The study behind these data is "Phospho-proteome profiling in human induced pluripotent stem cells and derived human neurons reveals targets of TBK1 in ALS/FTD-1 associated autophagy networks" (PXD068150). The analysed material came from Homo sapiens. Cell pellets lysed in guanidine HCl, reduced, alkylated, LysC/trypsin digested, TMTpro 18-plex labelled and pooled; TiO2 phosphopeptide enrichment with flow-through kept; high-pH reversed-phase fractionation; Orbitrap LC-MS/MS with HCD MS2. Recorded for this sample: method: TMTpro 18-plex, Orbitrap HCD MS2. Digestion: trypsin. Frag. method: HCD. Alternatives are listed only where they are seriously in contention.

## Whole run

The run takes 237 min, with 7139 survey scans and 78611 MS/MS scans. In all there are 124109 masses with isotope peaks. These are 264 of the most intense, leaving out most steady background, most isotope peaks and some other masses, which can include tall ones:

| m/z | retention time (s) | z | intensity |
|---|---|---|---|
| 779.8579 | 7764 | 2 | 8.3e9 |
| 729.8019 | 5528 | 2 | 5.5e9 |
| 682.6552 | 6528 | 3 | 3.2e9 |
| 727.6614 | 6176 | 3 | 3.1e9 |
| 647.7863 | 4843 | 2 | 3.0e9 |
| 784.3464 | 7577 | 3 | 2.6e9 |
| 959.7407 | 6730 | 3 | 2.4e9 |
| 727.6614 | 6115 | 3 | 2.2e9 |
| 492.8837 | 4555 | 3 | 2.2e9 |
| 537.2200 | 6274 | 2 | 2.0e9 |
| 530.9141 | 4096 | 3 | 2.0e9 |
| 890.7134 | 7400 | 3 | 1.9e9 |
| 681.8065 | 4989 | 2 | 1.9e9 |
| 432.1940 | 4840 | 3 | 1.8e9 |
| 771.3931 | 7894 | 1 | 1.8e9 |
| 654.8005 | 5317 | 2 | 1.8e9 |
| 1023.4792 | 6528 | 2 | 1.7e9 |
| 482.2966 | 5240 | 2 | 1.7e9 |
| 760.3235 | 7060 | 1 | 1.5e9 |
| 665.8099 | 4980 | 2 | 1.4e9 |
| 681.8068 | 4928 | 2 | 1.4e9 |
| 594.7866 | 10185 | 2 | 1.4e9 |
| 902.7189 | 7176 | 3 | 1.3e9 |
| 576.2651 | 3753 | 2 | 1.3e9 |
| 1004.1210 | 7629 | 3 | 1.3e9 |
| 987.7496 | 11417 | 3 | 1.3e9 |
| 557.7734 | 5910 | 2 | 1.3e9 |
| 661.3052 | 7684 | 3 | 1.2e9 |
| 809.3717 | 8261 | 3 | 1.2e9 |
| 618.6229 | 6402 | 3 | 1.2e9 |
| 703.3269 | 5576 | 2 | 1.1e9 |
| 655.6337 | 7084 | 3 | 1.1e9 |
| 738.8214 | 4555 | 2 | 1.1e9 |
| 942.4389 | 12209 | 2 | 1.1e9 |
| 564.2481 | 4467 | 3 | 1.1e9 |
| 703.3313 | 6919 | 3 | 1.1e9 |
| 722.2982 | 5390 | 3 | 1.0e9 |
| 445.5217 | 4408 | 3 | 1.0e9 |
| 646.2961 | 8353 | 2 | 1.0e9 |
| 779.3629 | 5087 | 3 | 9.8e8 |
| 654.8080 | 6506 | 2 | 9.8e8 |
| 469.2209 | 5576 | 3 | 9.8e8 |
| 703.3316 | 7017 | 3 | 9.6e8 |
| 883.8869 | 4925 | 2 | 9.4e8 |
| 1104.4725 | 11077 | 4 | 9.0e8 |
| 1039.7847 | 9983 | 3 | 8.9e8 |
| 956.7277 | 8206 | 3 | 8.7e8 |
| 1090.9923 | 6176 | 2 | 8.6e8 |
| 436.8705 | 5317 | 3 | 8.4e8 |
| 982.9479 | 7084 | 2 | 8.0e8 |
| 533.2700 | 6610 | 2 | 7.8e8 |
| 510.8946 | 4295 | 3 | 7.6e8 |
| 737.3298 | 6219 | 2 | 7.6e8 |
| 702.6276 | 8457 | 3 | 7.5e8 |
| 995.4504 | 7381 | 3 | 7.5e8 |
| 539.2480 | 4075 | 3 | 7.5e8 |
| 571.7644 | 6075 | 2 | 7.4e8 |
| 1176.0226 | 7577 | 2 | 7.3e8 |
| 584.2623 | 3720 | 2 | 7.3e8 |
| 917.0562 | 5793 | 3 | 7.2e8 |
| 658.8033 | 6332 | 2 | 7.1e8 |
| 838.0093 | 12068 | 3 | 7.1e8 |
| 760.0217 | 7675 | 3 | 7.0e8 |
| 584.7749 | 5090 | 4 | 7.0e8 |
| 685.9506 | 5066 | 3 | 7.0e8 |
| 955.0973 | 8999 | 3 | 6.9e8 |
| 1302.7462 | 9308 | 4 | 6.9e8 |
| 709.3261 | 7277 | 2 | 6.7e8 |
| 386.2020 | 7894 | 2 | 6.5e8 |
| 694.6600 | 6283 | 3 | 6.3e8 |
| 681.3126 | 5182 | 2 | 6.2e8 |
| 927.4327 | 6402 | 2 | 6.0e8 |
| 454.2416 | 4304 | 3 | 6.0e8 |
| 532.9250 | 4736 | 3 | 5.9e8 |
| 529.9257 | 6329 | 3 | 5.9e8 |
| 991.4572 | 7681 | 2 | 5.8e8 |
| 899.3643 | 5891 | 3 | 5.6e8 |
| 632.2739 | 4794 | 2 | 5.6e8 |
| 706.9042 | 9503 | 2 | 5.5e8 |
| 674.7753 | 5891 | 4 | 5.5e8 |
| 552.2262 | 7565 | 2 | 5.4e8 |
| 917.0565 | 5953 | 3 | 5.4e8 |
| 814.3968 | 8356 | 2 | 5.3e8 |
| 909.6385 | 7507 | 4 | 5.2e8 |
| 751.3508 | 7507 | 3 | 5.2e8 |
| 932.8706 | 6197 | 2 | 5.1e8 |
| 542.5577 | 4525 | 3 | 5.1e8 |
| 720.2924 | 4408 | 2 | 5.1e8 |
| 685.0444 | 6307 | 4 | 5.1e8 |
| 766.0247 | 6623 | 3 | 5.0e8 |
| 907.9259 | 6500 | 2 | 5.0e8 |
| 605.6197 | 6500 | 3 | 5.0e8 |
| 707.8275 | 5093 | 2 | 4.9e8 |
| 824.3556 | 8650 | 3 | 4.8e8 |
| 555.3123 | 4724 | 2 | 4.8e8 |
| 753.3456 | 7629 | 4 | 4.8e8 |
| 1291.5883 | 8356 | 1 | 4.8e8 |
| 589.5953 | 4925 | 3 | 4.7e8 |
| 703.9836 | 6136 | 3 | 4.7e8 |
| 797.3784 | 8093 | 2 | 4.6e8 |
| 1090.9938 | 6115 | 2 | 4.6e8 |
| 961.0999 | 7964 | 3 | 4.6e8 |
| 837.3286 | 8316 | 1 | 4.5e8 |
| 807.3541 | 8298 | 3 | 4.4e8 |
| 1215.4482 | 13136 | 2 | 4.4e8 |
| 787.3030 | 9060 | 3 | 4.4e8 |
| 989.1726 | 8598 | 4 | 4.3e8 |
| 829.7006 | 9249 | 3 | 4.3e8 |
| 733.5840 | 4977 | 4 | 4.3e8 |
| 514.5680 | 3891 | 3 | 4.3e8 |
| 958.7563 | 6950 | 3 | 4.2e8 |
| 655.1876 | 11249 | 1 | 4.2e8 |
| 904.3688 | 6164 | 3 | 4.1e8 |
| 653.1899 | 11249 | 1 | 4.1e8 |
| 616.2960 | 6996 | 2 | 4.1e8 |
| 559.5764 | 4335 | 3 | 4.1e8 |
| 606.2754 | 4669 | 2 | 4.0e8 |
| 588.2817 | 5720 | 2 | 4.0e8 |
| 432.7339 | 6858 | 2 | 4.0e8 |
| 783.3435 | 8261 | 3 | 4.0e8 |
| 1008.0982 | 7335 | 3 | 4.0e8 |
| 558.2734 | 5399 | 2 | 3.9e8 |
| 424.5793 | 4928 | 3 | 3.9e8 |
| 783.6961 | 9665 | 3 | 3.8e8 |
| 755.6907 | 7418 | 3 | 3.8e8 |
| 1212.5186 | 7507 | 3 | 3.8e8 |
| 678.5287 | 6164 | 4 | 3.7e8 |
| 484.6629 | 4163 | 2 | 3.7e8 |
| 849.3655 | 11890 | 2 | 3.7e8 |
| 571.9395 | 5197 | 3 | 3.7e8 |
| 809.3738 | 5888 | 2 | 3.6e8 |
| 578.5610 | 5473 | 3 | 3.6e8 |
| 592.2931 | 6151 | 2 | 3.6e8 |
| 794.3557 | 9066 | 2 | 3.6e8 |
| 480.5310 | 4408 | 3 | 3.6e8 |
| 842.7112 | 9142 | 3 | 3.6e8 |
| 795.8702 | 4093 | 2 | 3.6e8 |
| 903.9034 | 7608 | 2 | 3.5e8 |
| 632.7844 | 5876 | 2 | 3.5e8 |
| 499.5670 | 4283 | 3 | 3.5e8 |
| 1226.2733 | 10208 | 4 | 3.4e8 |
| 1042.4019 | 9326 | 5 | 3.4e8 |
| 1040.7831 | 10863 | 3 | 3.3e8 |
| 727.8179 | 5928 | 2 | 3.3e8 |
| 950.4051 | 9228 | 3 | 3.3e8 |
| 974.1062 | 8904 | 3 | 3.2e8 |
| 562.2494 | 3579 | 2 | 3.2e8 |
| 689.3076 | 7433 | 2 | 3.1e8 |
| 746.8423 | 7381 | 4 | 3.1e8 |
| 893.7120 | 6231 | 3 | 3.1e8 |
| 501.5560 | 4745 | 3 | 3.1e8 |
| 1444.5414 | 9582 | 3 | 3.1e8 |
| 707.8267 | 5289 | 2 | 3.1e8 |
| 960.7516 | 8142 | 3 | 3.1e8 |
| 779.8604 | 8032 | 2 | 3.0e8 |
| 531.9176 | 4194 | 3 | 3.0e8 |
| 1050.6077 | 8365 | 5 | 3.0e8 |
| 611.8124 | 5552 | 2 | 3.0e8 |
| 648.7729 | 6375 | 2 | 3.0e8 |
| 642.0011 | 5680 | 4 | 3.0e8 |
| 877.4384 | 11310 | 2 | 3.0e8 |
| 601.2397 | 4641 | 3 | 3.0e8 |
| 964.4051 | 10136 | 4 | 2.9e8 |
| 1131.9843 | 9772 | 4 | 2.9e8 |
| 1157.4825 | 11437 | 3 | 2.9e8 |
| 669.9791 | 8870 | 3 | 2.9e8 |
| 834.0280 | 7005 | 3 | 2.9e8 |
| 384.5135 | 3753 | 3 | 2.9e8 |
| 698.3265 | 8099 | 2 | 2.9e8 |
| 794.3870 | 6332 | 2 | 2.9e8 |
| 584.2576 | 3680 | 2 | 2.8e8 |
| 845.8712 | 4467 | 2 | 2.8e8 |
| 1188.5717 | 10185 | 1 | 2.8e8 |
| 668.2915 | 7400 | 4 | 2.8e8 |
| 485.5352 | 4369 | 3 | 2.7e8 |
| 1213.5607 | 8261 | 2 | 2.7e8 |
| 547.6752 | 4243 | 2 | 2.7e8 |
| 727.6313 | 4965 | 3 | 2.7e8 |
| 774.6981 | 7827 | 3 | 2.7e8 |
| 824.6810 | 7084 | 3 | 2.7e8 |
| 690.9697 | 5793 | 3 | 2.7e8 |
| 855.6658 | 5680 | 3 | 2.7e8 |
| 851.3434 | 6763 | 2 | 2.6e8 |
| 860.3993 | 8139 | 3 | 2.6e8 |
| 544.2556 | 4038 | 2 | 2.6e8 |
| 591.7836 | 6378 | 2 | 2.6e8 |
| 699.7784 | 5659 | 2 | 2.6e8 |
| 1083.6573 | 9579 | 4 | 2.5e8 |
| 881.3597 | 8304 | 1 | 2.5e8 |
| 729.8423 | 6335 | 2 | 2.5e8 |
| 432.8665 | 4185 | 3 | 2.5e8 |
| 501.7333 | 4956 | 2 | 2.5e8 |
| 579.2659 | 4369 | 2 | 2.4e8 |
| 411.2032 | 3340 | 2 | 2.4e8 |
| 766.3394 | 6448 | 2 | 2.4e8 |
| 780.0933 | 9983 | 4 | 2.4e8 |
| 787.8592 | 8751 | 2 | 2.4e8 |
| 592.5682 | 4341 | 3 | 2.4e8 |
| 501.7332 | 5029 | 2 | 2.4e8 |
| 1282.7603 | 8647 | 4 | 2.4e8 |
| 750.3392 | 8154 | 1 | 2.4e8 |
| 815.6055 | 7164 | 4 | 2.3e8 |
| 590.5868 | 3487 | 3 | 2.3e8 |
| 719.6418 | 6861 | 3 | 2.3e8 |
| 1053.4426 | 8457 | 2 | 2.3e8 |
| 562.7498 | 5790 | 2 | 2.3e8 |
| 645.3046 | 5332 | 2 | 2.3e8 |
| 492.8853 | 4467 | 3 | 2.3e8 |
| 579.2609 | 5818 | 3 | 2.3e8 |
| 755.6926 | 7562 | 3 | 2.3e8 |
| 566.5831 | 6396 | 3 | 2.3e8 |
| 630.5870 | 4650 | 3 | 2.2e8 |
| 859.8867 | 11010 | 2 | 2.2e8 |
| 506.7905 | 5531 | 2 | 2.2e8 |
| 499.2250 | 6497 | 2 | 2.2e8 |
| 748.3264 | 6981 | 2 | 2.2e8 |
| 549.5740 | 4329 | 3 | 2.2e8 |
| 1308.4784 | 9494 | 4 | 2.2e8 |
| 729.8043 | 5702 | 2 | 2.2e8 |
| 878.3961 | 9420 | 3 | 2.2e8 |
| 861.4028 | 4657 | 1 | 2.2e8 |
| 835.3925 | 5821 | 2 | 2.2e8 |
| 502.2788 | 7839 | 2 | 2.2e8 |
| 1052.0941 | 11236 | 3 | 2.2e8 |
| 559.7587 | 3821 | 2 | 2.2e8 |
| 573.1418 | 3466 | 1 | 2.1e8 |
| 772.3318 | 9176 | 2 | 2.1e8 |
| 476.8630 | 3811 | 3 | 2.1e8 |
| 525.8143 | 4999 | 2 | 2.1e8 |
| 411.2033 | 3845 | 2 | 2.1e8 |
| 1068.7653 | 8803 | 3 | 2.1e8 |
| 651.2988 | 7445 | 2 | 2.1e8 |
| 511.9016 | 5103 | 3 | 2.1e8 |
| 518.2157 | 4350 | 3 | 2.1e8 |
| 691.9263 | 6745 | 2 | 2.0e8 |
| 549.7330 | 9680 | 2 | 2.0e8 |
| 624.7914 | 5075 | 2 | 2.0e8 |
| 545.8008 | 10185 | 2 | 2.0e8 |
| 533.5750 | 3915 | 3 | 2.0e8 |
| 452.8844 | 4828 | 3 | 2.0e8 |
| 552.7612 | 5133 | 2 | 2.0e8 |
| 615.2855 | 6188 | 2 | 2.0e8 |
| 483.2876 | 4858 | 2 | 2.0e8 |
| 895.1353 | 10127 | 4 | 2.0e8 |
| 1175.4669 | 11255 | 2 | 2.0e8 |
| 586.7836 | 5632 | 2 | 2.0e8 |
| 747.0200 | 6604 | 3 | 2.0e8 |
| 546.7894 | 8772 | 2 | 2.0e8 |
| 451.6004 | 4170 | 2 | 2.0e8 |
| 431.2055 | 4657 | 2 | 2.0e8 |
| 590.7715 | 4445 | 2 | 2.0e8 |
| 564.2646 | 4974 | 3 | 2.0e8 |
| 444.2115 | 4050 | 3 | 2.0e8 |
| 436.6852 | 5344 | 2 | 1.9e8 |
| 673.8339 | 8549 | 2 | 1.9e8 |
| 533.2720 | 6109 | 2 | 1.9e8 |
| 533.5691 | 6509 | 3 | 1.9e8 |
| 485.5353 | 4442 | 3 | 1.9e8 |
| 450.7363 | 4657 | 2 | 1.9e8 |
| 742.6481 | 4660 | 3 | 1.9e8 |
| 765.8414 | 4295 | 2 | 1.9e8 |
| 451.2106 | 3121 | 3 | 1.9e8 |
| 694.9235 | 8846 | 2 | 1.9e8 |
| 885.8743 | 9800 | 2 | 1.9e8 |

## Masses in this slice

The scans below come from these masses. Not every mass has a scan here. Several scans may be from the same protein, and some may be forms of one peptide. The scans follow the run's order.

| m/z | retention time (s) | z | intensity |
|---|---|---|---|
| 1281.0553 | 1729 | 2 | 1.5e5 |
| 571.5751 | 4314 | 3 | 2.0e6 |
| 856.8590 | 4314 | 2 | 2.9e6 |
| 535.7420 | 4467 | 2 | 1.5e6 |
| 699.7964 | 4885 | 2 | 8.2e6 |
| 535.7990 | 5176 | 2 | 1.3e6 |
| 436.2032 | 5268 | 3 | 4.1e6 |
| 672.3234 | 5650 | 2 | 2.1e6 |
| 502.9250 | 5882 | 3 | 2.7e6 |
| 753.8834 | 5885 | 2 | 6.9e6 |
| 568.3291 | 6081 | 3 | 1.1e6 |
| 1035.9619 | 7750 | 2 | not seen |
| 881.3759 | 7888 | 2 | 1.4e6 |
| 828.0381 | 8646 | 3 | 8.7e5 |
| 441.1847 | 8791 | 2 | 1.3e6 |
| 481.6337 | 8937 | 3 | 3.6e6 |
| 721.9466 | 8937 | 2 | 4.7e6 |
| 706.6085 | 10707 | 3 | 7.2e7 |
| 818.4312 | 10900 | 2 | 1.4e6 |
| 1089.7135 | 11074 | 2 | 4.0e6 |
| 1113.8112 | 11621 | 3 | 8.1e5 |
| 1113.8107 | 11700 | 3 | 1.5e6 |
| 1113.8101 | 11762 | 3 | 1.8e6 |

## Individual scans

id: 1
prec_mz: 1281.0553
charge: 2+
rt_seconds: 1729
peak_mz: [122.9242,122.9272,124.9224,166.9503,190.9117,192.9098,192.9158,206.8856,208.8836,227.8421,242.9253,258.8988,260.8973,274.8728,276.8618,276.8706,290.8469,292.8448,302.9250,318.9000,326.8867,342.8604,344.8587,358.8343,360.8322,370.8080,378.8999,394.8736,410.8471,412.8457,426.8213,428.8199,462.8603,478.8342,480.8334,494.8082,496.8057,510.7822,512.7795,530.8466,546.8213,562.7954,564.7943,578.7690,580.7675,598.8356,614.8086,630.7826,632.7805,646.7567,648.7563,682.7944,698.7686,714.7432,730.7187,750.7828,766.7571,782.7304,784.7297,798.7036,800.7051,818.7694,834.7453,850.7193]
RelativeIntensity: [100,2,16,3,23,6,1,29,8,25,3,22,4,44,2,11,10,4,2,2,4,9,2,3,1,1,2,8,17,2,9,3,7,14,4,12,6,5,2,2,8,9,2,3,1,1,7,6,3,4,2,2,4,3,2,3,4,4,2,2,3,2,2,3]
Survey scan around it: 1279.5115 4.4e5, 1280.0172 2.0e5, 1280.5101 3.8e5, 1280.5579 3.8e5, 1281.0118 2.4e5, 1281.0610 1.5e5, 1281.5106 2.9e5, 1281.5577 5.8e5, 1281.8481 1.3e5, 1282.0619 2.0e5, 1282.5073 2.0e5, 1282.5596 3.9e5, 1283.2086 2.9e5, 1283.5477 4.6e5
Candidates: no peptide assigned

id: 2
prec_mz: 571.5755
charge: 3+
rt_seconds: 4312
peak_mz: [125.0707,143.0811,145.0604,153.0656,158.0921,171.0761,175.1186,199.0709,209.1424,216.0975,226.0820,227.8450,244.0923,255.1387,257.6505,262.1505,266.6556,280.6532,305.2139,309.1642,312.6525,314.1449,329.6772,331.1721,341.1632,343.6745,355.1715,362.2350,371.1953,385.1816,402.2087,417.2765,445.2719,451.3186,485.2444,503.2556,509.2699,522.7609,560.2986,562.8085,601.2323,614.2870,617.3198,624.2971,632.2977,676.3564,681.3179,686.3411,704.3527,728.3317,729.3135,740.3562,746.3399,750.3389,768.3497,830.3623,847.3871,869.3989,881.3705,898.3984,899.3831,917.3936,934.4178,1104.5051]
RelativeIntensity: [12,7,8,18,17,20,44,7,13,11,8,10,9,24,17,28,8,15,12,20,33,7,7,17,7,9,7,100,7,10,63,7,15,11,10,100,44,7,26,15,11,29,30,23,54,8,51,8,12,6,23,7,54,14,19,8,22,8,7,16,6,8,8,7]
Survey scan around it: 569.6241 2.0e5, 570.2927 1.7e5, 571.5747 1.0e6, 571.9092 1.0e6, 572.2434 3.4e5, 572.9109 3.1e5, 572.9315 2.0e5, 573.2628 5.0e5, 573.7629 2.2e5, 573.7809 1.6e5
Candidates:
1. [+304.2071]-GM[+15.9949]DGSTNETAS[+79.9663]SR 90%
2. [+304.2071]-GM[+15.9949]DGSTNETASS[+79.9663]R 10%
These differ only in where the modification sits.
Fragment assignments for the leading candidate: 175.1186 [y1], 262.1505 [y2], 601.2323 [y5], 362.2350 [b1], 509.2699 [b2], 624.2971 [b3], 681.3179 [b4], 768.3497 [b5], 869.3989 [b6], 158.0921 [y1-NH3], 331.1721 [y3-H3PO4], 402.2087 [y4-H3PO4], 503.2556 [y5-H3PO4], 632.2977 [y6-H3PO4], 746.3399 [y7-H3PO4], 847.3871 [y8-H3PO4], 934.4178 [y9-H3PO4], 445.2719 [b2-CH4SO], 560.2986 [b3-CH4SO], 617.3198 [b4-CH4SO], 704.3527 [b5-CH4SO], 750.3389 [b5-H2O], 740.3562 [a5], 145.0604 [internal GS], 216.0975 [internal TN], 226.0820 [internal NE-H2O], 244.0923 [internal NE], 305.2139 [whole tag]

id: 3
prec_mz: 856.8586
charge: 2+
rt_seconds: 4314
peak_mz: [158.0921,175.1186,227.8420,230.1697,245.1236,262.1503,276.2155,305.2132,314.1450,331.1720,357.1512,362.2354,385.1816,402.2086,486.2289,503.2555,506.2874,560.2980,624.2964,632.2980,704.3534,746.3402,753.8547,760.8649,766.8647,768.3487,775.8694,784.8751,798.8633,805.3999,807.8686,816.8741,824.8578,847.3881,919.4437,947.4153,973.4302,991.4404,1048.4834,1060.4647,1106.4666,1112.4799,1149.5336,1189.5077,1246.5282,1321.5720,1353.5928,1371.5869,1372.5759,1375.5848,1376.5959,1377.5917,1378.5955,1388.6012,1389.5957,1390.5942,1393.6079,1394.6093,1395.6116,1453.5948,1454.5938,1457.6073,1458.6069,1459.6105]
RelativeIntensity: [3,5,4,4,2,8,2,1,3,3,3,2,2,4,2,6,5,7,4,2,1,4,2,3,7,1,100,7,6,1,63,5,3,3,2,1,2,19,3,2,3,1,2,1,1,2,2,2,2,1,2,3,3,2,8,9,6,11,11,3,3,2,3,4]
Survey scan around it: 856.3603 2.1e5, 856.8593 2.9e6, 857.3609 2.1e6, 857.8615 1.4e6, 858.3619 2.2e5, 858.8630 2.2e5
The same neutral mass as scan 2, in a different charge state and at about the same time. Shared peaks include that scan's b1, b3, b5, y1 and y2.
Candidates:
1. [+304.2071]-GM[+15.9949]DGSTNETAS[+79.9663]SR 98%
Fragment assignments: 175.1186 [y1], 262.1503 [y2], 362.2354 [b1], 624.2964 [b3], 768.3487 [b5], 1112.4799 [b8], 158.0921 [y1-NH3], 245.1236 [y2-NH3], 331.1720 [y3-H3PO4], 402.2086 [y4-H3PO4], 503.2555 [y5-H3PO4], 632.2980 [y6-H3PO4], 746.3402 [y7-H3PO4], 847.3881 [y8-H3PO4], 991.4404 [y10-H3PO4], 1106.4666 [y11-H3PO4], 560.2980 [b3-CH4SO], 704.3534 [b5-CH4SO], 805.3999 [b6-CH4SO], 919.4437 [b7-CH4SO], 1048.4834 [b8-CH4SO], 1149.5336 [b9-CH4SO], 1353.5928 [b11-H3PO4], 807.8686 [prec-H3PO4++], 824.8578 [prec-CH4SO++], 305.2132 [whole tag]

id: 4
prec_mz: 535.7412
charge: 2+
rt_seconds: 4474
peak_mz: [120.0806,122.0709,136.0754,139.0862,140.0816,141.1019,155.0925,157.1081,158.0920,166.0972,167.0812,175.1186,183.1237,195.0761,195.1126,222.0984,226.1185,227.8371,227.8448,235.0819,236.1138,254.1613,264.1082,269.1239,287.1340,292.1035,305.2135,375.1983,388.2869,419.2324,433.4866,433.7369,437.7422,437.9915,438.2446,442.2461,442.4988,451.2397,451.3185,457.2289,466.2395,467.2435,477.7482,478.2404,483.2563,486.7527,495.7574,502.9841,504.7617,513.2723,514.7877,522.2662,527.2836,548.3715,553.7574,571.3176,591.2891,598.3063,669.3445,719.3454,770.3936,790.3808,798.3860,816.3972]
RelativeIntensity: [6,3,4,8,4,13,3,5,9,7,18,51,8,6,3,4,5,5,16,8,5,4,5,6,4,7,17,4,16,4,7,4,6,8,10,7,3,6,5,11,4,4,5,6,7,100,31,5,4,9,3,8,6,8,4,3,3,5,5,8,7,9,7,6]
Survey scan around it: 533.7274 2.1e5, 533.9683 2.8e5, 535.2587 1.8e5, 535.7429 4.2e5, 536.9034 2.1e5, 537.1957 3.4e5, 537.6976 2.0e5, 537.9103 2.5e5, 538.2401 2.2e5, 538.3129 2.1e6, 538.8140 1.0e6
Candidates: no peptide assigned

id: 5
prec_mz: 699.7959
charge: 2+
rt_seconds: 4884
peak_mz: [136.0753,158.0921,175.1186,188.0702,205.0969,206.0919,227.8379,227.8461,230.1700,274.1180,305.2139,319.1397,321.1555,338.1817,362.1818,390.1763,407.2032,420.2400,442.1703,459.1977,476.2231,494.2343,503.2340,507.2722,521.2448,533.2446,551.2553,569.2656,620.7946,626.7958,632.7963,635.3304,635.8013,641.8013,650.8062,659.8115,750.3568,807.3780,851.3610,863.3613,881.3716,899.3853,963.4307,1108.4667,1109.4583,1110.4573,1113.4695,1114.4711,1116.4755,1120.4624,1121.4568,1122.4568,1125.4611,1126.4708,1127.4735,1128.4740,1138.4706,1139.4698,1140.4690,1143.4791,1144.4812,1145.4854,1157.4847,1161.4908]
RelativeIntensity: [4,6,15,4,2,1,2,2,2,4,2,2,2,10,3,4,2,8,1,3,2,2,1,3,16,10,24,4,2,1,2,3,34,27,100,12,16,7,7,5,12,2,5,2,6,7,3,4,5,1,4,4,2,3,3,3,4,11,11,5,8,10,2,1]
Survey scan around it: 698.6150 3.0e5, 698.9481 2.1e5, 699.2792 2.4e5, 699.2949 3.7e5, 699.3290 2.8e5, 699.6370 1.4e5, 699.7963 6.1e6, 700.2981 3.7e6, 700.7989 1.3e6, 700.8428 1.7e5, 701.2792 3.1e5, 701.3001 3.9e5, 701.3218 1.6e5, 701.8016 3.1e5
Candidates:
1. [+304.2071]-DSQDGSS[+79.9663]YR 85%
2. [+304.2071]-DSQDGS[+79.9663]SYR 15%
These differ only in where the modification sits.
Fragment assignments for the leading candidate: 175.1186 [y1], 338.1817 [y2], 420.2400 [b1], 507.2722 [b2], 635.3304 [b3], 750.3568 [b4], 807.3780 [b5], 158.0921 [y1-NH3], 321.1555 [y2-NH3], 407.2032 [y3-H3PO4], 494.2343 [y4-H3PO4], 551.2553 [y5-H3PO4], 881.3716 [y8-H3PO4], 963.4307 [b7-H3PO4], 650.8062 [prec-H3PO4++], 136.0753 [immonium Y], 305.2139 [whole tag]

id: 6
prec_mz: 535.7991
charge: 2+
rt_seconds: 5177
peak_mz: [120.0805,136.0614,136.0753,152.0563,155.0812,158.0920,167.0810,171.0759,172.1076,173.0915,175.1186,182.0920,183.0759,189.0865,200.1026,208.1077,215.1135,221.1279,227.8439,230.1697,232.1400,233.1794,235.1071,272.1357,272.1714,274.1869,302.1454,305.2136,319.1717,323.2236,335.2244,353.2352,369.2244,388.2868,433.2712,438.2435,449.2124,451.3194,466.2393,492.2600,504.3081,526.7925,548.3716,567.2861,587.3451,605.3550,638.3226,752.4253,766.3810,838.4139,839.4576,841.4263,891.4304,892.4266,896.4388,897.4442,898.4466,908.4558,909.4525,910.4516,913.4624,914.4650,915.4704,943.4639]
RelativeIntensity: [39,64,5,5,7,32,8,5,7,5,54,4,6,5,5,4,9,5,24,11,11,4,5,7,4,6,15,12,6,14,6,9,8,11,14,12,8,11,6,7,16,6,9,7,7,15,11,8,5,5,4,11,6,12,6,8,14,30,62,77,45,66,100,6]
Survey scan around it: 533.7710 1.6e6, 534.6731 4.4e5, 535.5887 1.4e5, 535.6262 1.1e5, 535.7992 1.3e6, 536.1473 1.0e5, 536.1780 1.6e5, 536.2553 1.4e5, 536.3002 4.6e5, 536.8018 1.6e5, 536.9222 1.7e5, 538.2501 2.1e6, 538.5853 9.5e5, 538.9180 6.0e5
Candidates:
1. [+304.2071]-QATFSGR 99%
Fragment assignments: 175.1186 [y1], 232.1400 [y2], 319.1717 [y3], 466.2393 [y4], 567.2861 [y5], 638.3226 [y6], 433.2712 [b1], 504.3081 [b2], 605.3550 [b3], 752.4253 [b4], 839.4576 [b5], 158.0920 [y1-NH3], 215.1135 [y2-NH3], 302.1454 [y3-NH3], 449.2124 [y4-NH3], 587.3451 [b3-H2O], 526.7925 [prec-H2O++], 120.0805 [immonium F], 305.2136 [whole tag]

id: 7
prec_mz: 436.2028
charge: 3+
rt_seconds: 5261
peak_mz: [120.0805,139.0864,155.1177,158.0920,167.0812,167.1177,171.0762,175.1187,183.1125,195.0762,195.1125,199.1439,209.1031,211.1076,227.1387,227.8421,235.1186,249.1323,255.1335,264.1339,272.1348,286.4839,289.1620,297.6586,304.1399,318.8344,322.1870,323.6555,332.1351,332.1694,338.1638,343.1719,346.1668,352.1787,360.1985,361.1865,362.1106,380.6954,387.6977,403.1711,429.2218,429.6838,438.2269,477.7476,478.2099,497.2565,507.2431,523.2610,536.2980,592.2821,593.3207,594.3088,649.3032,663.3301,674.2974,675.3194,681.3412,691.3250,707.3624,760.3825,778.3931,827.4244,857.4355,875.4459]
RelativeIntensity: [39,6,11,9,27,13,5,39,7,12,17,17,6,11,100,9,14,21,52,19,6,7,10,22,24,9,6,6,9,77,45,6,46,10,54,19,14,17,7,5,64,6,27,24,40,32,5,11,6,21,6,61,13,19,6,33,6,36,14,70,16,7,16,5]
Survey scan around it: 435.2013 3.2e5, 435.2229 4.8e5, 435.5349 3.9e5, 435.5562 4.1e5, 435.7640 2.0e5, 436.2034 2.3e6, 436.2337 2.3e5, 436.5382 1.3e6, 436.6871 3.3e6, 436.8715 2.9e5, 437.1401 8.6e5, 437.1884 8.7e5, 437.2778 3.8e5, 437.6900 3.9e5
Candidates: no confident match

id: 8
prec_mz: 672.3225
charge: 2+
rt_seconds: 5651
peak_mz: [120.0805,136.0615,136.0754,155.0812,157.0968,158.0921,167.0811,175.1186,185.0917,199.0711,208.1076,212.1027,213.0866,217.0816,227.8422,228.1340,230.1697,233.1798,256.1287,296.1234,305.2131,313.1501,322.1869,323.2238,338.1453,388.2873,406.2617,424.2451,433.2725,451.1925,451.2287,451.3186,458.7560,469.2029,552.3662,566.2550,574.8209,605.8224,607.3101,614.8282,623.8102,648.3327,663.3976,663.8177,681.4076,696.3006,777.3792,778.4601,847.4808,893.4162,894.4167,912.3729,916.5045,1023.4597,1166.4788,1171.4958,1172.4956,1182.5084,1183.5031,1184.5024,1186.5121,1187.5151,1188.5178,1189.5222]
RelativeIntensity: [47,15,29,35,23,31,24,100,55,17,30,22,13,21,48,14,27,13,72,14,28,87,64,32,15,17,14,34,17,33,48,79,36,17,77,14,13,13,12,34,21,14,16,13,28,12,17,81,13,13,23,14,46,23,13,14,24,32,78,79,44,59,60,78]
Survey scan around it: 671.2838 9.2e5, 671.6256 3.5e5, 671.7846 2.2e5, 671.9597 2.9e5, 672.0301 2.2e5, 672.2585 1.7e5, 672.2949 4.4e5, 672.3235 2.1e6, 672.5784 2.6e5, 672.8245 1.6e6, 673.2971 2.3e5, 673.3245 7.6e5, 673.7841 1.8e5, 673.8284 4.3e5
Candidates:
1. [+304.2071]-QSEEDEFR 99%
Fragment assignments: 175.1186 [y1], 322.1869 [y2], 451.2287 [y3], 566.2550 [y4], 433.2725 [b1], 893.4162 [b5], 158.0921 [y1-NH3], 120.0805 [immonium F], 305.2131 [whole tag]

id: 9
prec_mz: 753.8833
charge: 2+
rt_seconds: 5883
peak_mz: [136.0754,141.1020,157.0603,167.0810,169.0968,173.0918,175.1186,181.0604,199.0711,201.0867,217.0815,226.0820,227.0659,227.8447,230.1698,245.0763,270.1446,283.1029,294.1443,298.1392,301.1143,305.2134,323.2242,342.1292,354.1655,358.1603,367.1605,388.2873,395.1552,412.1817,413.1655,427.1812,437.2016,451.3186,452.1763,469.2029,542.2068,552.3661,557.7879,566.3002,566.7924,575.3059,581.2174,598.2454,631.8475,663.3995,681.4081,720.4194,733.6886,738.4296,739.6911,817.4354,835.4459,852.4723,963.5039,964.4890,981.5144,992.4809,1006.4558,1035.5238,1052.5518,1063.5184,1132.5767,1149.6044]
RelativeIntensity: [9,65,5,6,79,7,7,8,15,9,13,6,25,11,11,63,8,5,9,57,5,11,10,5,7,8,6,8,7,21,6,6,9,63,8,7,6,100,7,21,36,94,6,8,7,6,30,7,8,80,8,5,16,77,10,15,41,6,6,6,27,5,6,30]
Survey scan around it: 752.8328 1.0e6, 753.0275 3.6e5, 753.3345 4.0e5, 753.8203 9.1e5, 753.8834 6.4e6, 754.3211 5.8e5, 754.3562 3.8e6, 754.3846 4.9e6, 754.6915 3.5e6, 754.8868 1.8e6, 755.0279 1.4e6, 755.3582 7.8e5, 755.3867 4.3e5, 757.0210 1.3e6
Candidates:
1. EDLPAENGETK[+304.2071] 99%
Fragment assignments: 451.3186 [y1], 552.3661 [y2], 681.4081 [y3], 738.4296 [y4], 852.4723 [y5], 981.5144 [y6], 1052.5518 [y7], 1149.6044 [y8], 575.3059 [y8++], 631.8475 [y9++], 245.0763 [b2], 358.1603 [b3], 663.3995 [y3-H2O], 720.4194 [y4-H2O], 835.4459 [y5-NH3], 963.5039 [y6-H2O], 964.4890 [y6-NH3], 1035.5238 [y7-NH3], 1132.5767 [y8-NH3], 566.3002 [y8-H2O++], 566.7924 [y8-NH3++], 227.0659 [b2-H2O], 437.2016 [b4-H2O], 217.0815 [a2], 141.1020 [internal PA-CO], 169.0968 [internal PA], 173.0918 [internal AE-CO], 201.0867 [internal AE], 283.1029 [internal ENG-H2O], 298.1392 [internal PAE], 301.1143 [internal ENG], 412.1817 [internal PAEN], 469.2029 [internal PAENG], 598.2454 [internal PAENGE], 305.2134 [whole tag]

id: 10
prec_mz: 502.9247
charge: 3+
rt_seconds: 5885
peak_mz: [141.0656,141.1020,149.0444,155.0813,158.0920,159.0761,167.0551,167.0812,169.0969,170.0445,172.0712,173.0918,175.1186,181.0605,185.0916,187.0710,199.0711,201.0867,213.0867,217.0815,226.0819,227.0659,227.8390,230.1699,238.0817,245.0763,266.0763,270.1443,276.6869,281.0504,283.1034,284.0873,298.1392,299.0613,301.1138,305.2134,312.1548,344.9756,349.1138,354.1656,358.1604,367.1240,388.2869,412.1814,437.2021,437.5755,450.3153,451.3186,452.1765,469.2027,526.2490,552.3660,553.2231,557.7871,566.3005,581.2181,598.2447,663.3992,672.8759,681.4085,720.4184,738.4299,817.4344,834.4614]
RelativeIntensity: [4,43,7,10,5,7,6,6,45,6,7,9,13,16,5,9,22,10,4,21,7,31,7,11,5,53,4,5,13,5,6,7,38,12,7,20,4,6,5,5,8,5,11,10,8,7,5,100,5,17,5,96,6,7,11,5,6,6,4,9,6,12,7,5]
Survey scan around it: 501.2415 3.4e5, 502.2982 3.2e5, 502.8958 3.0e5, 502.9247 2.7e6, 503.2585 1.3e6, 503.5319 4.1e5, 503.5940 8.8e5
Same neutral mass as scan 9, at another charge and at about the same time. The peaks in common include scan 9's b2, b3, y1, y2, y3 and y4.
Candidates:
1. EDLPAENGETK[+304.2071] 99%
Fragment assignments: 451.3186 [y1], 552.3660 [y2], 276.6869 [y2++], 681.4085 [y3], 738.4299 [y4], 245.0763 [b2], 358.1604 [b3], 526.2490 [b5], 663.3992 [y3-H2O], 720.4184 [y4-H2O], 834.4614 [y5-H2O], 566.3005 [y8-H2O++], 227.0659 [b2-H2O], 437.2021 [b4-H2O], 217.0815 [a2], 141.1020 [internal PA-CO], 159.0761 [internal GE-CO], 169.0969 [internal PA], 172.0712 [internal NG], 173.0918 [internal AE-CO], 187.0710 [internal GE], 201.0867 [internal AE], 283.1034 [internal ENG-H2O], 298.1392 [internal PAE], 301.1138 [internal ENG], 412.1814 [internal PAEN], 469.2027 [internal PAENG], 598.2447 [internal PAENGE], 305.2134 [whole tag]

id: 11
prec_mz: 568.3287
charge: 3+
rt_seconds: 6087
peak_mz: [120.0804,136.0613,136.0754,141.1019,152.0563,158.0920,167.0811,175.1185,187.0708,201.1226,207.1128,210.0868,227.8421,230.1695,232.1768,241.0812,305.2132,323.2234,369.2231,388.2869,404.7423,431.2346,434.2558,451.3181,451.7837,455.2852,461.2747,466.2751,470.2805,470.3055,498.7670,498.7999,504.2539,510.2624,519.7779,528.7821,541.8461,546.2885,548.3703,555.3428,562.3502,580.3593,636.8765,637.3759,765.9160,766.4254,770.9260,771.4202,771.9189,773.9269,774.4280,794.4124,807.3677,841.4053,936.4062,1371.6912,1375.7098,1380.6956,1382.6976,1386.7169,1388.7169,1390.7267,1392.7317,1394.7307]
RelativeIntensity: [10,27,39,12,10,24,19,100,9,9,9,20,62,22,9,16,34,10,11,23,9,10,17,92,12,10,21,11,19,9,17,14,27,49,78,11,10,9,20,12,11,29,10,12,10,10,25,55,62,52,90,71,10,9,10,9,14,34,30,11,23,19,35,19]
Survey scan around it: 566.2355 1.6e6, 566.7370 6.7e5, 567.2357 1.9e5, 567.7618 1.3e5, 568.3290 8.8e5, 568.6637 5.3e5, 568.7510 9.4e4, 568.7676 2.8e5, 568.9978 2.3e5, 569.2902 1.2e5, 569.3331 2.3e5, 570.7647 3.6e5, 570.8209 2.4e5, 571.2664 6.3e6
Candidates:
1. [+304.2071]-GK[+304.2071]DSLYAQGR 98%
Fragment assignments: 175.1185 [y1], 431.2346 [y4], 794.4124 [y7], 455.2852 [b3++], 498.7999 [b4++], 555.3428 [b5++], 636.8765 [b6++], 158.0920 [y1-NH3], 136.0754 [immonium Y], 305.2132 [whole tag], 637.3759 [b6++ isotope]

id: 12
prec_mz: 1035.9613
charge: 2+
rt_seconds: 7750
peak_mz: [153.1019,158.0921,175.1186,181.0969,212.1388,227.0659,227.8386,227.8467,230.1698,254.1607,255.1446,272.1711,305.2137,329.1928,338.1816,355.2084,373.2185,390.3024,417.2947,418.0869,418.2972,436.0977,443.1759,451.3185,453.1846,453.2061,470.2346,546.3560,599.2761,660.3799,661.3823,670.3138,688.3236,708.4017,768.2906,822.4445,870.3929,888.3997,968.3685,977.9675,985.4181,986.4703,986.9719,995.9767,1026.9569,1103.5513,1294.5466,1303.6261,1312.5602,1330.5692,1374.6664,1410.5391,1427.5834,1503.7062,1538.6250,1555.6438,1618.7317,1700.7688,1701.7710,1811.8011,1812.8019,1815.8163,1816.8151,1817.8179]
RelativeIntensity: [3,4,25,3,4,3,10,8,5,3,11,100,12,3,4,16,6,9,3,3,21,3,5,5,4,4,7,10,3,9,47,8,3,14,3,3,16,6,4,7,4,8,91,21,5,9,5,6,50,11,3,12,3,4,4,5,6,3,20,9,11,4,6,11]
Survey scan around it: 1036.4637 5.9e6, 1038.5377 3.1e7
Candidates:
1. [+304.2071]-IQDPTEDAEAEDT[+79.9663]PR 99%
Fragment assignments: 175.1186 [y1], 272.1711 [y2], 453.1846 [y3], 768.2906 [y6], 968.3685 [y8], 1410.5391 [y12], 418.2972 [b1], 546.3560 [b2], 661.3823 [b3], 1103.5513 [b7], 1303.6261 [b9], 1374.6664 [b10], 1503.7062 [b11], 1618.7317 [b12], 158.0921 [y1-NH3], 254.1607 [y2-H2O], 255.1446 [y2-NH3], 355.2084 [y3-H3PO4], 470.2346 [y4-H3PO4], 599.2761 [y5-H3PO4], 670.3138 [y6-H3PO4], 870.3929 [y8-H3PO4], 985.4181 [y9-H3PO4], 1312.5602 [y12-H3PO4], 1427.5834 [y13-H3PO4], 1555.6438 [y14-H3PO4], 1701.7710 [b13-H3PO4], 390.3024 [a1], 986.9719 [prec-H3PO4++], 1026.9569 [prec-H2O++], 443.1759 [internal DPTE], 305.2137 [whole tag]

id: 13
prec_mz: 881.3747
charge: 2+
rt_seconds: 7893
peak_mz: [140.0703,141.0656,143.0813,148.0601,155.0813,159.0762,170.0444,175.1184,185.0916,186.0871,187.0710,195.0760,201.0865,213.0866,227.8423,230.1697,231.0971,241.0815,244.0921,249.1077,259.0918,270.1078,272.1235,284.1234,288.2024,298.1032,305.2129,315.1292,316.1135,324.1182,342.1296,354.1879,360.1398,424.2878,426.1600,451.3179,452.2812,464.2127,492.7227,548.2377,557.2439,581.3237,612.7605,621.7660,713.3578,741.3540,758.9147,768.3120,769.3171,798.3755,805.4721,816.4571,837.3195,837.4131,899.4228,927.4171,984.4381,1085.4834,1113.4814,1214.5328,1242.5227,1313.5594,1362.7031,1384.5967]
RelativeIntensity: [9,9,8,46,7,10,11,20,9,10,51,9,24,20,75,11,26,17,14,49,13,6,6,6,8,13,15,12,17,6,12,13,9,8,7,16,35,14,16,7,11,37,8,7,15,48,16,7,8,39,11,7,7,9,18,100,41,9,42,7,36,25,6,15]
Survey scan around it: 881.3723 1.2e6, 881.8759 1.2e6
Candidates:
1. [+304.2071]-FEC[+57.0215]GEGEEAAETE 99%
Fragment assignments: 148.0601 [y1], 249.1077 [y2], 452.2812 [b1], 581.3237 [b2], 741.3540 [b3], 798.3755 [b4], 927.4171 [b5], 984.4381 [b6], 1113.4814 [b7], 1242.5227 [b8], 1313.5594 [b9], 1384.5967 [b10], 231.0971 [y2-H2O], 360.1398 [y3-H2O], 424.2878 [a1], 713.3578 [a3], 899.4228 [a5], 1085.4834 [a7], 1214.5328 [a8], 143.0813 [internal AA], 159.0762 [internal GE-CO], 187.0710 [internal GE], 201.0865 [internal EA], 241.0815 [internal EE-H2O], 244.0921 [internal GEG], 259.0918 [internal EE], 272.1235 [internal EAA], 298.1032 [internal EGE-H2O], 316.1135 [internal EGE], 305.2129 [whole tag]

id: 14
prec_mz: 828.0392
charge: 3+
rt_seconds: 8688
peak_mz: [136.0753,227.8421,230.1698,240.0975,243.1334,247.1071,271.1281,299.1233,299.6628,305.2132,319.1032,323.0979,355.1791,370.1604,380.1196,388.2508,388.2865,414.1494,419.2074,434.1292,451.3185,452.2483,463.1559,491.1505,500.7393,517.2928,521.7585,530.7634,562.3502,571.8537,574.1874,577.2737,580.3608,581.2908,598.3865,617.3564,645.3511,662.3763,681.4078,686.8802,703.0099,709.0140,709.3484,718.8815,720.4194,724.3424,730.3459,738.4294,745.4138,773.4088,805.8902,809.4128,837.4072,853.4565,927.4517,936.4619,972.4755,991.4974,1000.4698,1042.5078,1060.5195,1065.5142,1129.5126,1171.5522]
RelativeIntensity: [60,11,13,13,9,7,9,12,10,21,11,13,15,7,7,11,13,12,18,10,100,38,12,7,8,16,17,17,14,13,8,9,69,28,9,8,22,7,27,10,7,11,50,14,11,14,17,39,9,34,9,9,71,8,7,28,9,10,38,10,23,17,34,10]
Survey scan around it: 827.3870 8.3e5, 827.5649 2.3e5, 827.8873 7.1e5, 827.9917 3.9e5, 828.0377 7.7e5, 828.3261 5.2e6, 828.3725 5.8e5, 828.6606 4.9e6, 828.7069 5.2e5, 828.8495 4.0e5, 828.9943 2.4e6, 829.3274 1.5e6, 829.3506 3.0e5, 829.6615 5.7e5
Candidates: unknown

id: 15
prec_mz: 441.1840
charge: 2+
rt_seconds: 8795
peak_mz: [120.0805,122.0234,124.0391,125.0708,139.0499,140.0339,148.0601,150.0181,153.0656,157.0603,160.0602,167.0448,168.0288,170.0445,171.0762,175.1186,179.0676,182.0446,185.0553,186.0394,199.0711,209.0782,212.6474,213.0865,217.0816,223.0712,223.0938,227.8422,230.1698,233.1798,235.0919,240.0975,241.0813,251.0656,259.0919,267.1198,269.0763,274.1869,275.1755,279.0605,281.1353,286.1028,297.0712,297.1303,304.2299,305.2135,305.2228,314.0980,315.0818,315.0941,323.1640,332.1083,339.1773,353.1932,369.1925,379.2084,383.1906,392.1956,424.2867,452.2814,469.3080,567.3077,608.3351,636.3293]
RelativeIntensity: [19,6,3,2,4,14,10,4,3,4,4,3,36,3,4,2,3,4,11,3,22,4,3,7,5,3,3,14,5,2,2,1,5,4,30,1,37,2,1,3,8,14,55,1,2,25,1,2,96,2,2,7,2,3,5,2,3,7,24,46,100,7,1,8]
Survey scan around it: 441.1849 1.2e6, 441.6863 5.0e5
Candidates: not identified

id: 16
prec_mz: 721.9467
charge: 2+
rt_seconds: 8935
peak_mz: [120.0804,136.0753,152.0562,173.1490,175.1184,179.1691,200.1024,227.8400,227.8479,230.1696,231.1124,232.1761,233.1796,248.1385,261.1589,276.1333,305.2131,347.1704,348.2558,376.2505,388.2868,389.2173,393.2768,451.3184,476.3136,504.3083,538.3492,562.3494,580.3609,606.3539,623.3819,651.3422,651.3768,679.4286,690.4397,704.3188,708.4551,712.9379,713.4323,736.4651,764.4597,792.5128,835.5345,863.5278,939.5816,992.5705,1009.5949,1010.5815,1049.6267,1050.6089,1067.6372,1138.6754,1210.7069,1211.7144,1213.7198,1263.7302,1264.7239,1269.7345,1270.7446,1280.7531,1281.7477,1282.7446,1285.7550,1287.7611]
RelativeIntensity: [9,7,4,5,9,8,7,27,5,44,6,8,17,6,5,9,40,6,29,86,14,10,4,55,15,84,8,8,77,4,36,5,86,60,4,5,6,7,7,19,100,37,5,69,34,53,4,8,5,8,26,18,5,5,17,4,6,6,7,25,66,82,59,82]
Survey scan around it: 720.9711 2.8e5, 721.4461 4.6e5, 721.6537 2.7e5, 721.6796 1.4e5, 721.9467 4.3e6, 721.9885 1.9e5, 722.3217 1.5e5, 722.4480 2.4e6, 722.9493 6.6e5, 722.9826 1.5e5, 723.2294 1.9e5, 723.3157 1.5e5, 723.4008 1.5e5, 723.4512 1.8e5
Candidates:
1. [+304.2071]-AQFLVEK[+304.2071] 99%
Fragment assignments: 451.3184 [y1], 580.3609 [y2], 679.4286 [y3], 792.5128 [y4], 939.5816 [y5], 1067.6372 [y6], 376.2505 [b1], 504.3083 [b2], 651.3768 [b3], 764.4597 [b4], 863.5278 [b5], 992.5705 [b6], 562.3494 [y2-H2O], 1049.6267 [y6-H2O], 1050.6089 [y6-NH3], 348.2558 [a1], 476.3136 [a2], 623.3819 [a3], 736.4651 [a4], 835.5345 [a5], 712.9379 [prec-H2O++], 713.4323 [prec-NH3++], 248.1385 [internal QF-CO], 261.1589 [internal FL], 276.1333 [internal QF], 389.2173 [internal QFL], 120.0804 [immonium F], 305.2131 [whole tag]

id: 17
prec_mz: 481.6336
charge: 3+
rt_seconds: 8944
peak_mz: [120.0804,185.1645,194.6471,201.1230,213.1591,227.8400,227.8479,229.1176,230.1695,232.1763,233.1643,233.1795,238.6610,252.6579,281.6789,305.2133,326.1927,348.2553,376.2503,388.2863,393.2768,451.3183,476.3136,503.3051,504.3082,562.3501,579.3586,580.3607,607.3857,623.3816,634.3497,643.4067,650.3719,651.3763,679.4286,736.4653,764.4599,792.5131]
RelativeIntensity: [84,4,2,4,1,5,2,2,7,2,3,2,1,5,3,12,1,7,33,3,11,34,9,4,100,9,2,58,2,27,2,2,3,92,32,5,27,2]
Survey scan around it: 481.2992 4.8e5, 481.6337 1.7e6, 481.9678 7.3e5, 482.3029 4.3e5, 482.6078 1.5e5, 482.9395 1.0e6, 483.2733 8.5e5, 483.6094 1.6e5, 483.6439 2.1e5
The same neutral mass as scan 16, at another charge and at about the same time. Shared peaks include that scan's b1, b2, b3, b4, y1, y2, y3 and y4.
Candidates:
1. [+304.2071]-AQFLVEK[+304.2071] 99%
Fragment assignments: 451.3183 [y1], 580.3607 [y2], 679.4286 [y3], 792.5131 [y4], 376.2503 [b1], 504.3082 [b2], 651.3763 [b3], 764.4599 [b4], 562.3501 [y2-H2O], 281.6789 [y2-H2O++], 634.3497 [b3-NH3], 348.2553 [a1], 476.3136 [a2], 623.3816 [a3], 736.4653 [a4], 185.1645 [internal LV-CO], 201.1230 [internal VE-CO], 213.1591 [internal LV], 229.1176 [internal VE], 120.0804 [immonium F], 305.2133 [whole tag]

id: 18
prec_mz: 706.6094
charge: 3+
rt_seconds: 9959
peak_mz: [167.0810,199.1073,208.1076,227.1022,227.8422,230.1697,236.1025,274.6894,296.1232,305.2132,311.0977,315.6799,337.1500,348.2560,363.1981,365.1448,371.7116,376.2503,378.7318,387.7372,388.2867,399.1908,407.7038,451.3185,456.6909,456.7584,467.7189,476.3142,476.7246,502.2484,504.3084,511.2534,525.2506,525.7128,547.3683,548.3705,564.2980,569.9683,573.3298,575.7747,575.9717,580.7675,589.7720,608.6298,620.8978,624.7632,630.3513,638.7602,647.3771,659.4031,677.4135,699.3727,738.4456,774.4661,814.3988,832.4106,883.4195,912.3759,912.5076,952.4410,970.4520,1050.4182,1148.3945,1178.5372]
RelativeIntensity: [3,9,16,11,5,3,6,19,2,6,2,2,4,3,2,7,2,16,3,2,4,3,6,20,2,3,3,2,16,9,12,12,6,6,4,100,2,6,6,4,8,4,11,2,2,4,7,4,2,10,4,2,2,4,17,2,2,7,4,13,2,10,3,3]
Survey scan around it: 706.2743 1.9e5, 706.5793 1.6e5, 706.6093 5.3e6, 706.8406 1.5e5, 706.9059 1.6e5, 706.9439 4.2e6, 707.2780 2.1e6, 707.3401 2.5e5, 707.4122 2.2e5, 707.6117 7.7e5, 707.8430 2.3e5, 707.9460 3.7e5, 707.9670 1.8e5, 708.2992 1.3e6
Candidates: unassigned

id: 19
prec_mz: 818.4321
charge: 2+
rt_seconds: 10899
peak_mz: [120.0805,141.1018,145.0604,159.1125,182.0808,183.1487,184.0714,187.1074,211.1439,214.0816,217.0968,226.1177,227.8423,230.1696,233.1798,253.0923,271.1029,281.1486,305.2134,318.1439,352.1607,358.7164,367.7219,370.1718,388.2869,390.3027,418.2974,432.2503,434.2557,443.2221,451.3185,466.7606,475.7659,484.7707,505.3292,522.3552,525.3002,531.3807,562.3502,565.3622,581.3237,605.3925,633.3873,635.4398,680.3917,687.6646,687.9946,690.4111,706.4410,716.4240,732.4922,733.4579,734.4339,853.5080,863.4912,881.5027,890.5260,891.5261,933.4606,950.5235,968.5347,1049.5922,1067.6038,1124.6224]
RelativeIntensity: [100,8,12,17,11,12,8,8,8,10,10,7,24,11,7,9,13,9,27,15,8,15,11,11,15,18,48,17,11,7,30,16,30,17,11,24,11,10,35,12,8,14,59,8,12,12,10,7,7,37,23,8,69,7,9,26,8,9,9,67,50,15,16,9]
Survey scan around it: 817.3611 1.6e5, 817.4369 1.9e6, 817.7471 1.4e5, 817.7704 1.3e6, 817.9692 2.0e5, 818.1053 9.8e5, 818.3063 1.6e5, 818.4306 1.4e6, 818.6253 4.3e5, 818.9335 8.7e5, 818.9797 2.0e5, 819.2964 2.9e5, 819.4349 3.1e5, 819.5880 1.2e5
Candidates:
1. [+304.2071]-ISGATFSVGSGSVY 99%
Fragment assignments: 182.0808 [y1], 281.1486 [y2], 418.2974 [b1], 505.3292 [b2], 562.3502 [b3], 633.3873 [b4], 734.4339 [b5], 881.5027 [b6], 968.5347 [b7], 1067.6038 [b8], 1124.6224 [b9], 716.4240 [b5-H2O], 863.4912 [b6-H2O], 950.5235 [b7-H2O], 1049.5922 [b8-H2O], 390.3027 [a1], 605.3925 [a4], 706.4410 [a5], 853.5080 [a6], 145.0604 [internal SG], 159.1125 [internal SV-CO], 187.1074 [internal SV], 120.0805 [immonium F], 305.2134 [whole tag]

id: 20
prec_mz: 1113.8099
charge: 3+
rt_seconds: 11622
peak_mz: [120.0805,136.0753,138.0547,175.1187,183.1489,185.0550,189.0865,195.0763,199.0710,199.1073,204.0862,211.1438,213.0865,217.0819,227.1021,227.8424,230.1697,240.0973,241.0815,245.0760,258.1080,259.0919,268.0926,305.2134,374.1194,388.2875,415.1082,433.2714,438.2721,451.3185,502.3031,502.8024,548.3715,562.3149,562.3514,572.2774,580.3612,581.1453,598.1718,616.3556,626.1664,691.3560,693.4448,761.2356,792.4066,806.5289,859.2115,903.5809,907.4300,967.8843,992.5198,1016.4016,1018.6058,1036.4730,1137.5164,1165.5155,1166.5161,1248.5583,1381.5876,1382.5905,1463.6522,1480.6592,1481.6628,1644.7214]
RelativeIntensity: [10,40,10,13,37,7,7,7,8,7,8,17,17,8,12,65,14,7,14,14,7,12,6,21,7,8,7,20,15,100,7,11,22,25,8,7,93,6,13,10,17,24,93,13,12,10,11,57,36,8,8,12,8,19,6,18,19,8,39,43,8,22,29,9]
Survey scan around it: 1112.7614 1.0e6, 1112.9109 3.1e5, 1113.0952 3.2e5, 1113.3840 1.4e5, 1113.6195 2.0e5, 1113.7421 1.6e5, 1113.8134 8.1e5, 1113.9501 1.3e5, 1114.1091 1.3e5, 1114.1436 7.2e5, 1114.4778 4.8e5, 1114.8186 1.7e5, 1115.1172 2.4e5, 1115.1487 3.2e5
Candidates:
1. [+304.2071]-QEETDEETDVYS[+79.9663]NS[+79.9663]DDDPILEK[+304.2071] 60%
2. [+304.2071]-QEETDEETDVY[+79.9663]S[+79.9663]NSDDDPILEK[+304.2071] 20%
3. [+304.2071]-QEETDEETDVY[+79.9663]SNS[+79.9663]DDDPILEK[+304.2071] 20%
These differ only in where the modification sits.
Fragment assignments for the leading candidate: 451.3185 [y1], 580.3612 [y2], 693.4448 [y3], 806.5289 [y4], 903.5809 [y5], 1018.6058 [y6], 433.2714 [b1], 562.3149 [b2], 691.3560 [b3], 792.4066 [b4], 907.4300 [b5], 1036.4730 [b6], 1165.5155 [b7], 1381.5876 [b9], 1480.6592 [b10], 562.3514 [y2-H2O], 1248.5583 [b8-H2O], 1137.5164 [a7], 183.1489 [internal PI-CO], 189.0865 [internal TD-CO], 199.0710 [internal TD-H2O], 211.1438 [internal PI], 213.0865 [internal DP], 217.0819 [internal TD], 241.0815 [internal EE-H2O], 245.0760 [internal DE], 259.0919 [internal EE], 374.1194 [internal DEE], 136.0753 [immonium Y], 305.2134 [whole tag], 1166.5161 [b7 isotope], 1382.5905 [b9 isotope], 1481.6628 [b10 isotope]

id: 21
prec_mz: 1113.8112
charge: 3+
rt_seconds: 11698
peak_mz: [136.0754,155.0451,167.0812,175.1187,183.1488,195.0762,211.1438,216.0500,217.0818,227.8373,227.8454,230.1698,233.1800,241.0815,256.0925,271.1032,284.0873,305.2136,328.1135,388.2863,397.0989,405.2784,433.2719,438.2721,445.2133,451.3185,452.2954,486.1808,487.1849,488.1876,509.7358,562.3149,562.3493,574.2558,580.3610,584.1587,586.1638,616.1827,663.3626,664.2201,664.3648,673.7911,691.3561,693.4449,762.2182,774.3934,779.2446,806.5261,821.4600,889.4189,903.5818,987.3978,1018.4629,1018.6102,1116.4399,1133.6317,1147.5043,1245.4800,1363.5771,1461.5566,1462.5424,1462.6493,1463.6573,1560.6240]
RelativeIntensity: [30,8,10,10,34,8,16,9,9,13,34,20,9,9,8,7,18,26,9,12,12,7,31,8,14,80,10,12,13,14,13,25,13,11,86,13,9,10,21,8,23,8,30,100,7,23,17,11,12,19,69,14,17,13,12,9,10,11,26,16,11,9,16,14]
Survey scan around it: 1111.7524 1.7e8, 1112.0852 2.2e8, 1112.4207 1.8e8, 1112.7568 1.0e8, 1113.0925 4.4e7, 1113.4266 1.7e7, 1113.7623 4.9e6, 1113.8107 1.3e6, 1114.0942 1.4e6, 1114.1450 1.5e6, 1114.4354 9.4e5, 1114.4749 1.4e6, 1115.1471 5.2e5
Candidates:
1. [+304.2071]-QEET[+79.9663]DEETDVYS[+79.9663]NSDDDPILEK[+304.2071] 45%
2. [+304.2071]-QEET[+79.9663]DEETDVYSNS[+79.9663]DDDPILEK[+304.2071] 40%
3. [+304.2071]-QEET[+79.9663]DEETDVY[+79.9663]SNSDDDPILEK[+304.2071] 10%
These differ only in where the modification sits.
Fragment assignments for the leading candidate: 451.3185 [y1], 580.3610 [y2], 693.4449 [y3], 806.5261 [y4], 903.5818 [y5], 452.2954 [y5++], 1018.6102 [y6], 1133.6317 [y7], 433.2719 [b1], 562.3149 [b2], 691.3561 [b3], 987.3978 [b5], 1116.4399 [b6], 1245.4800 [b7], 1461.5566 [b9], 1560.6240 [b10], 562.3493 [y2-H2O], 774.3934 [b4-H3PO4], 889.4189 [b5-H3PO4], 1018.4629 [b6-H3PO4], 1147.5043 [b7-H3PO4], 1363.5771 [b9-H3PO4], 1462.6493 [b10-H3PO4], 405.2784 [a1], 663.3626 [a3], 183.1488 [internal PI-CO], 211.1438 [internal PI], 217.0818 [internal TD], 328.1135 [internal DDP], 136.0754 [immonium Y], 305.2136 [whole tag], 1463.6573 [b10-H3PO4 isotope]

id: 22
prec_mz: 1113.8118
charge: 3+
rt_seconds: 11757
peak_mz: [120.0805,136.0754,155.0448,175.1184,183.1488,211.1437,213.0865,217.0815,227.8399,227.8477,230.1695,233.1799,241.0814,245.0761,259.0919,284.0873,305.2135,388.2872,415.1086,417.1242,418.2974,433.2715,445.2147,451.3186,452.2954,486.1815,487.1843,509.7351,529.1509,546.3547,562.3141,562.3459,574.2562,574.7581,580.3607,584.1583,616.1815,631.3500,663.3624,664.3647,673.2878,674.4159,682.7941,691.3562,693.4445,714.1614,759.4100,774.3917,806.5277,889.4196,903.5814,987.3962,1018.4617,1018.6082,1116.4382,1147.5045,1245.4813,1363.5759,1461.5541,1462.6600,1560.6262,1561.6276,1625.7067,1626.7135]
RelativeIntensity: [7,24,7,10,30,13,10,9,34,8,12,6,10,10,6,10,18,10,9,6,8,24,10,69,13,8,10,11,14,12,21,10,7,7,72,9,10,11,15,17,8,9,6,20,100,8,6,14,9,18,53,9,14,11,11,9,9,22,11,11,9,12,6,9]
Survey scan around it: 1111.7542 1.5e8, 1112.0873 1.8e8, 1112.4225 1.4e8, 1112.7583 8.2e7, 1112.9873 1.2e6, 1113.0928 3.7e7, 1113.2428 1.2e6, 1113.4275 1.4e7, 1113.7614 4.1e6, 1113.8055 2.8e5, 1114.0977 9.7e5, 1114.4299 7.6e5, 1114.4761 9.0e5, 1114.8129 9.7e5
Candidates:
1. [+304.2071]-QEET[+79.9663]DEETDVYS[+79.9663]NSDDDPILEK[+304.2071] 45%
2. [+304.2071]-QEET[+79.9663]DEETDVYSNS[+79.9663]DDDPILEK[+304.2071] 45%
These differ only in where the modification sits.
Fragment assignments for the leading candidate: 451.3186 [y1], 580.3607 [y2], 693.4445 [y3], 806.5277 [y4], 903.5814 [y5], 452.2954 [y5++], 1018.6082 [y6], 433.2715 [b1], 562.3141 [b2], 691.3562 [b3], 987.3962 [b5], 1116.4382 [b6], 1245.4813 [b7], 1461.5541 [b9], 1560.6262 [b10], 562.3459 [y2-H2O], 774.3917 [b4-H3PO4], 889.4196 [b5-H3PO4], 1018.4617 [b6-H3PO4], 1147.5045 [b7-H3PO4], 1363.5759 [b9-H3PO4], 1625.7067 [b11-H3PO4], 663.3624 [a3], 183.1488 [internal PI-CO], 211.1437 [internal PI], 213.0865 [internal DP], 217.0815 [internal TD], 241.0814 [internal EE-H2O], 245.0761 [internal DE], 259.0919 [internal EE], 136.0754 [immonium Y], 305.2135 [whole tag], 1561.6276 [b10 isotope], 1626.7135 [b11-H3PO4 isotope]

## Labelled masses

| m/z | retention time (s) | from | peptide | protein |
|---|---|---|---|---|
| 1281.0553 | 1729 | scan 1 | unknown | - |
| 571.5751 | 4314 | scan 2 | [+304.2071]-GM[+15.9949]DGSTNETAS[+79.9663]SR (site uncertain) | RRP15 |
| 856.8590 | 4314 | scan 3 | [+304.2071]-GM[+15.9949]DGSTNETAS[+79.9663]SR | RRP15 |
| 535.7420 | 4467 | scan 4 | unknown | - |
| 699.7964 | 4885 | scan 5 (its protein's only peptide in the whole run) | [+304.2071]-DSQDGSS[+79.9663]YR (site uncertain) | LASP1 (rests on one peptide) |
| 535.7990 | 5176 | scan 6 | [+304.2071]-QATFSGR | MGA |
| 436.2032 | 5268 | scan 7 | unknown | - |
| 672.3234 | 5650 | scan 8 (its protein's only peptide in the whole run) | [+304.2071]-QSEEDEFR | PALM2AKAP2 (rests on one peptide) |
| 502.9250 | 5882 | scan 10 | EDLPAENGETK[+304.2071] | HMGN1 |
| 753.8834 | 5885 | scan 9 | EDLPAENGETK[+304.2071] | HMGN1 |
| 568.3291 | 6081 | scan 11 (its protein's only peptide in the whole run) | [+304.2071]-GK[+304.2071]DSLYAQGR | RPL36AL (rests on one peptide) |
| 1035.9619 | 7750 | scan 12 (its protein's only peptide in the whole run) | [+304.2071]-IQDPTEDAEAEDT[+79.9663]PR | NSD2 (rests on one peptide) |
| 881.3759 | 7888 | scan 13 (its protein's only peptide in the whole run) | [+304.2071]-FEC[+57.0215]GEGEEAAETE | TSFM (rests on one peptide) |
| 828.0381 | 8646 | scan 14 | unknown | - |
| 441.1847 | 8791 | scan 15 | unknown | - |
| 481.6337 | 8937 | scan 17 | [+304.2071]-AQFLVEK[+304.2071] | PHB2 |
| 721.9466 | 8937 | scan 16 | [+304.2071]-AQFLVEK[+304.2071] | PHB2 |
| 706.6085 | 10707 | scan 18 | unknown | - |
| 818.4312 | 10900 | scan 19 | [+304.2071]-ISGATFSVGSGSVY | PSMB5 |
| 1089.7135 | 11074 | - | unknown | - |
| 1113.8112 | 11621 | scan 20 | [+304.2071]-QEETDEETDVYS[+79.9663]NS[+79.9663]DDDPILEK[+304.2071] (site uncertain) | MGA |
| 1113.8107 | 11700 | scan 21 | [+304.2071]-QEET[+79.9663]DEETDVYS[+79.9663]NSDDDPILEK[+304.2071] (site uncertain) | MGA |
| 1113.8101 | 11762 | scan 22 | [+304.2071]-QEET[+79.9663]DEETDVYS[+79.9663]NSDDDPILEK[+304.2071] (site uncertain) | MGA |

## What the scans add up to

- Scans 6, 20, 21 and 22: 2 peptides of MAX gene-associated protein (MGA, Q8IWI9). These scans cover residues 404-425 and 904-910 of its 3065 residues.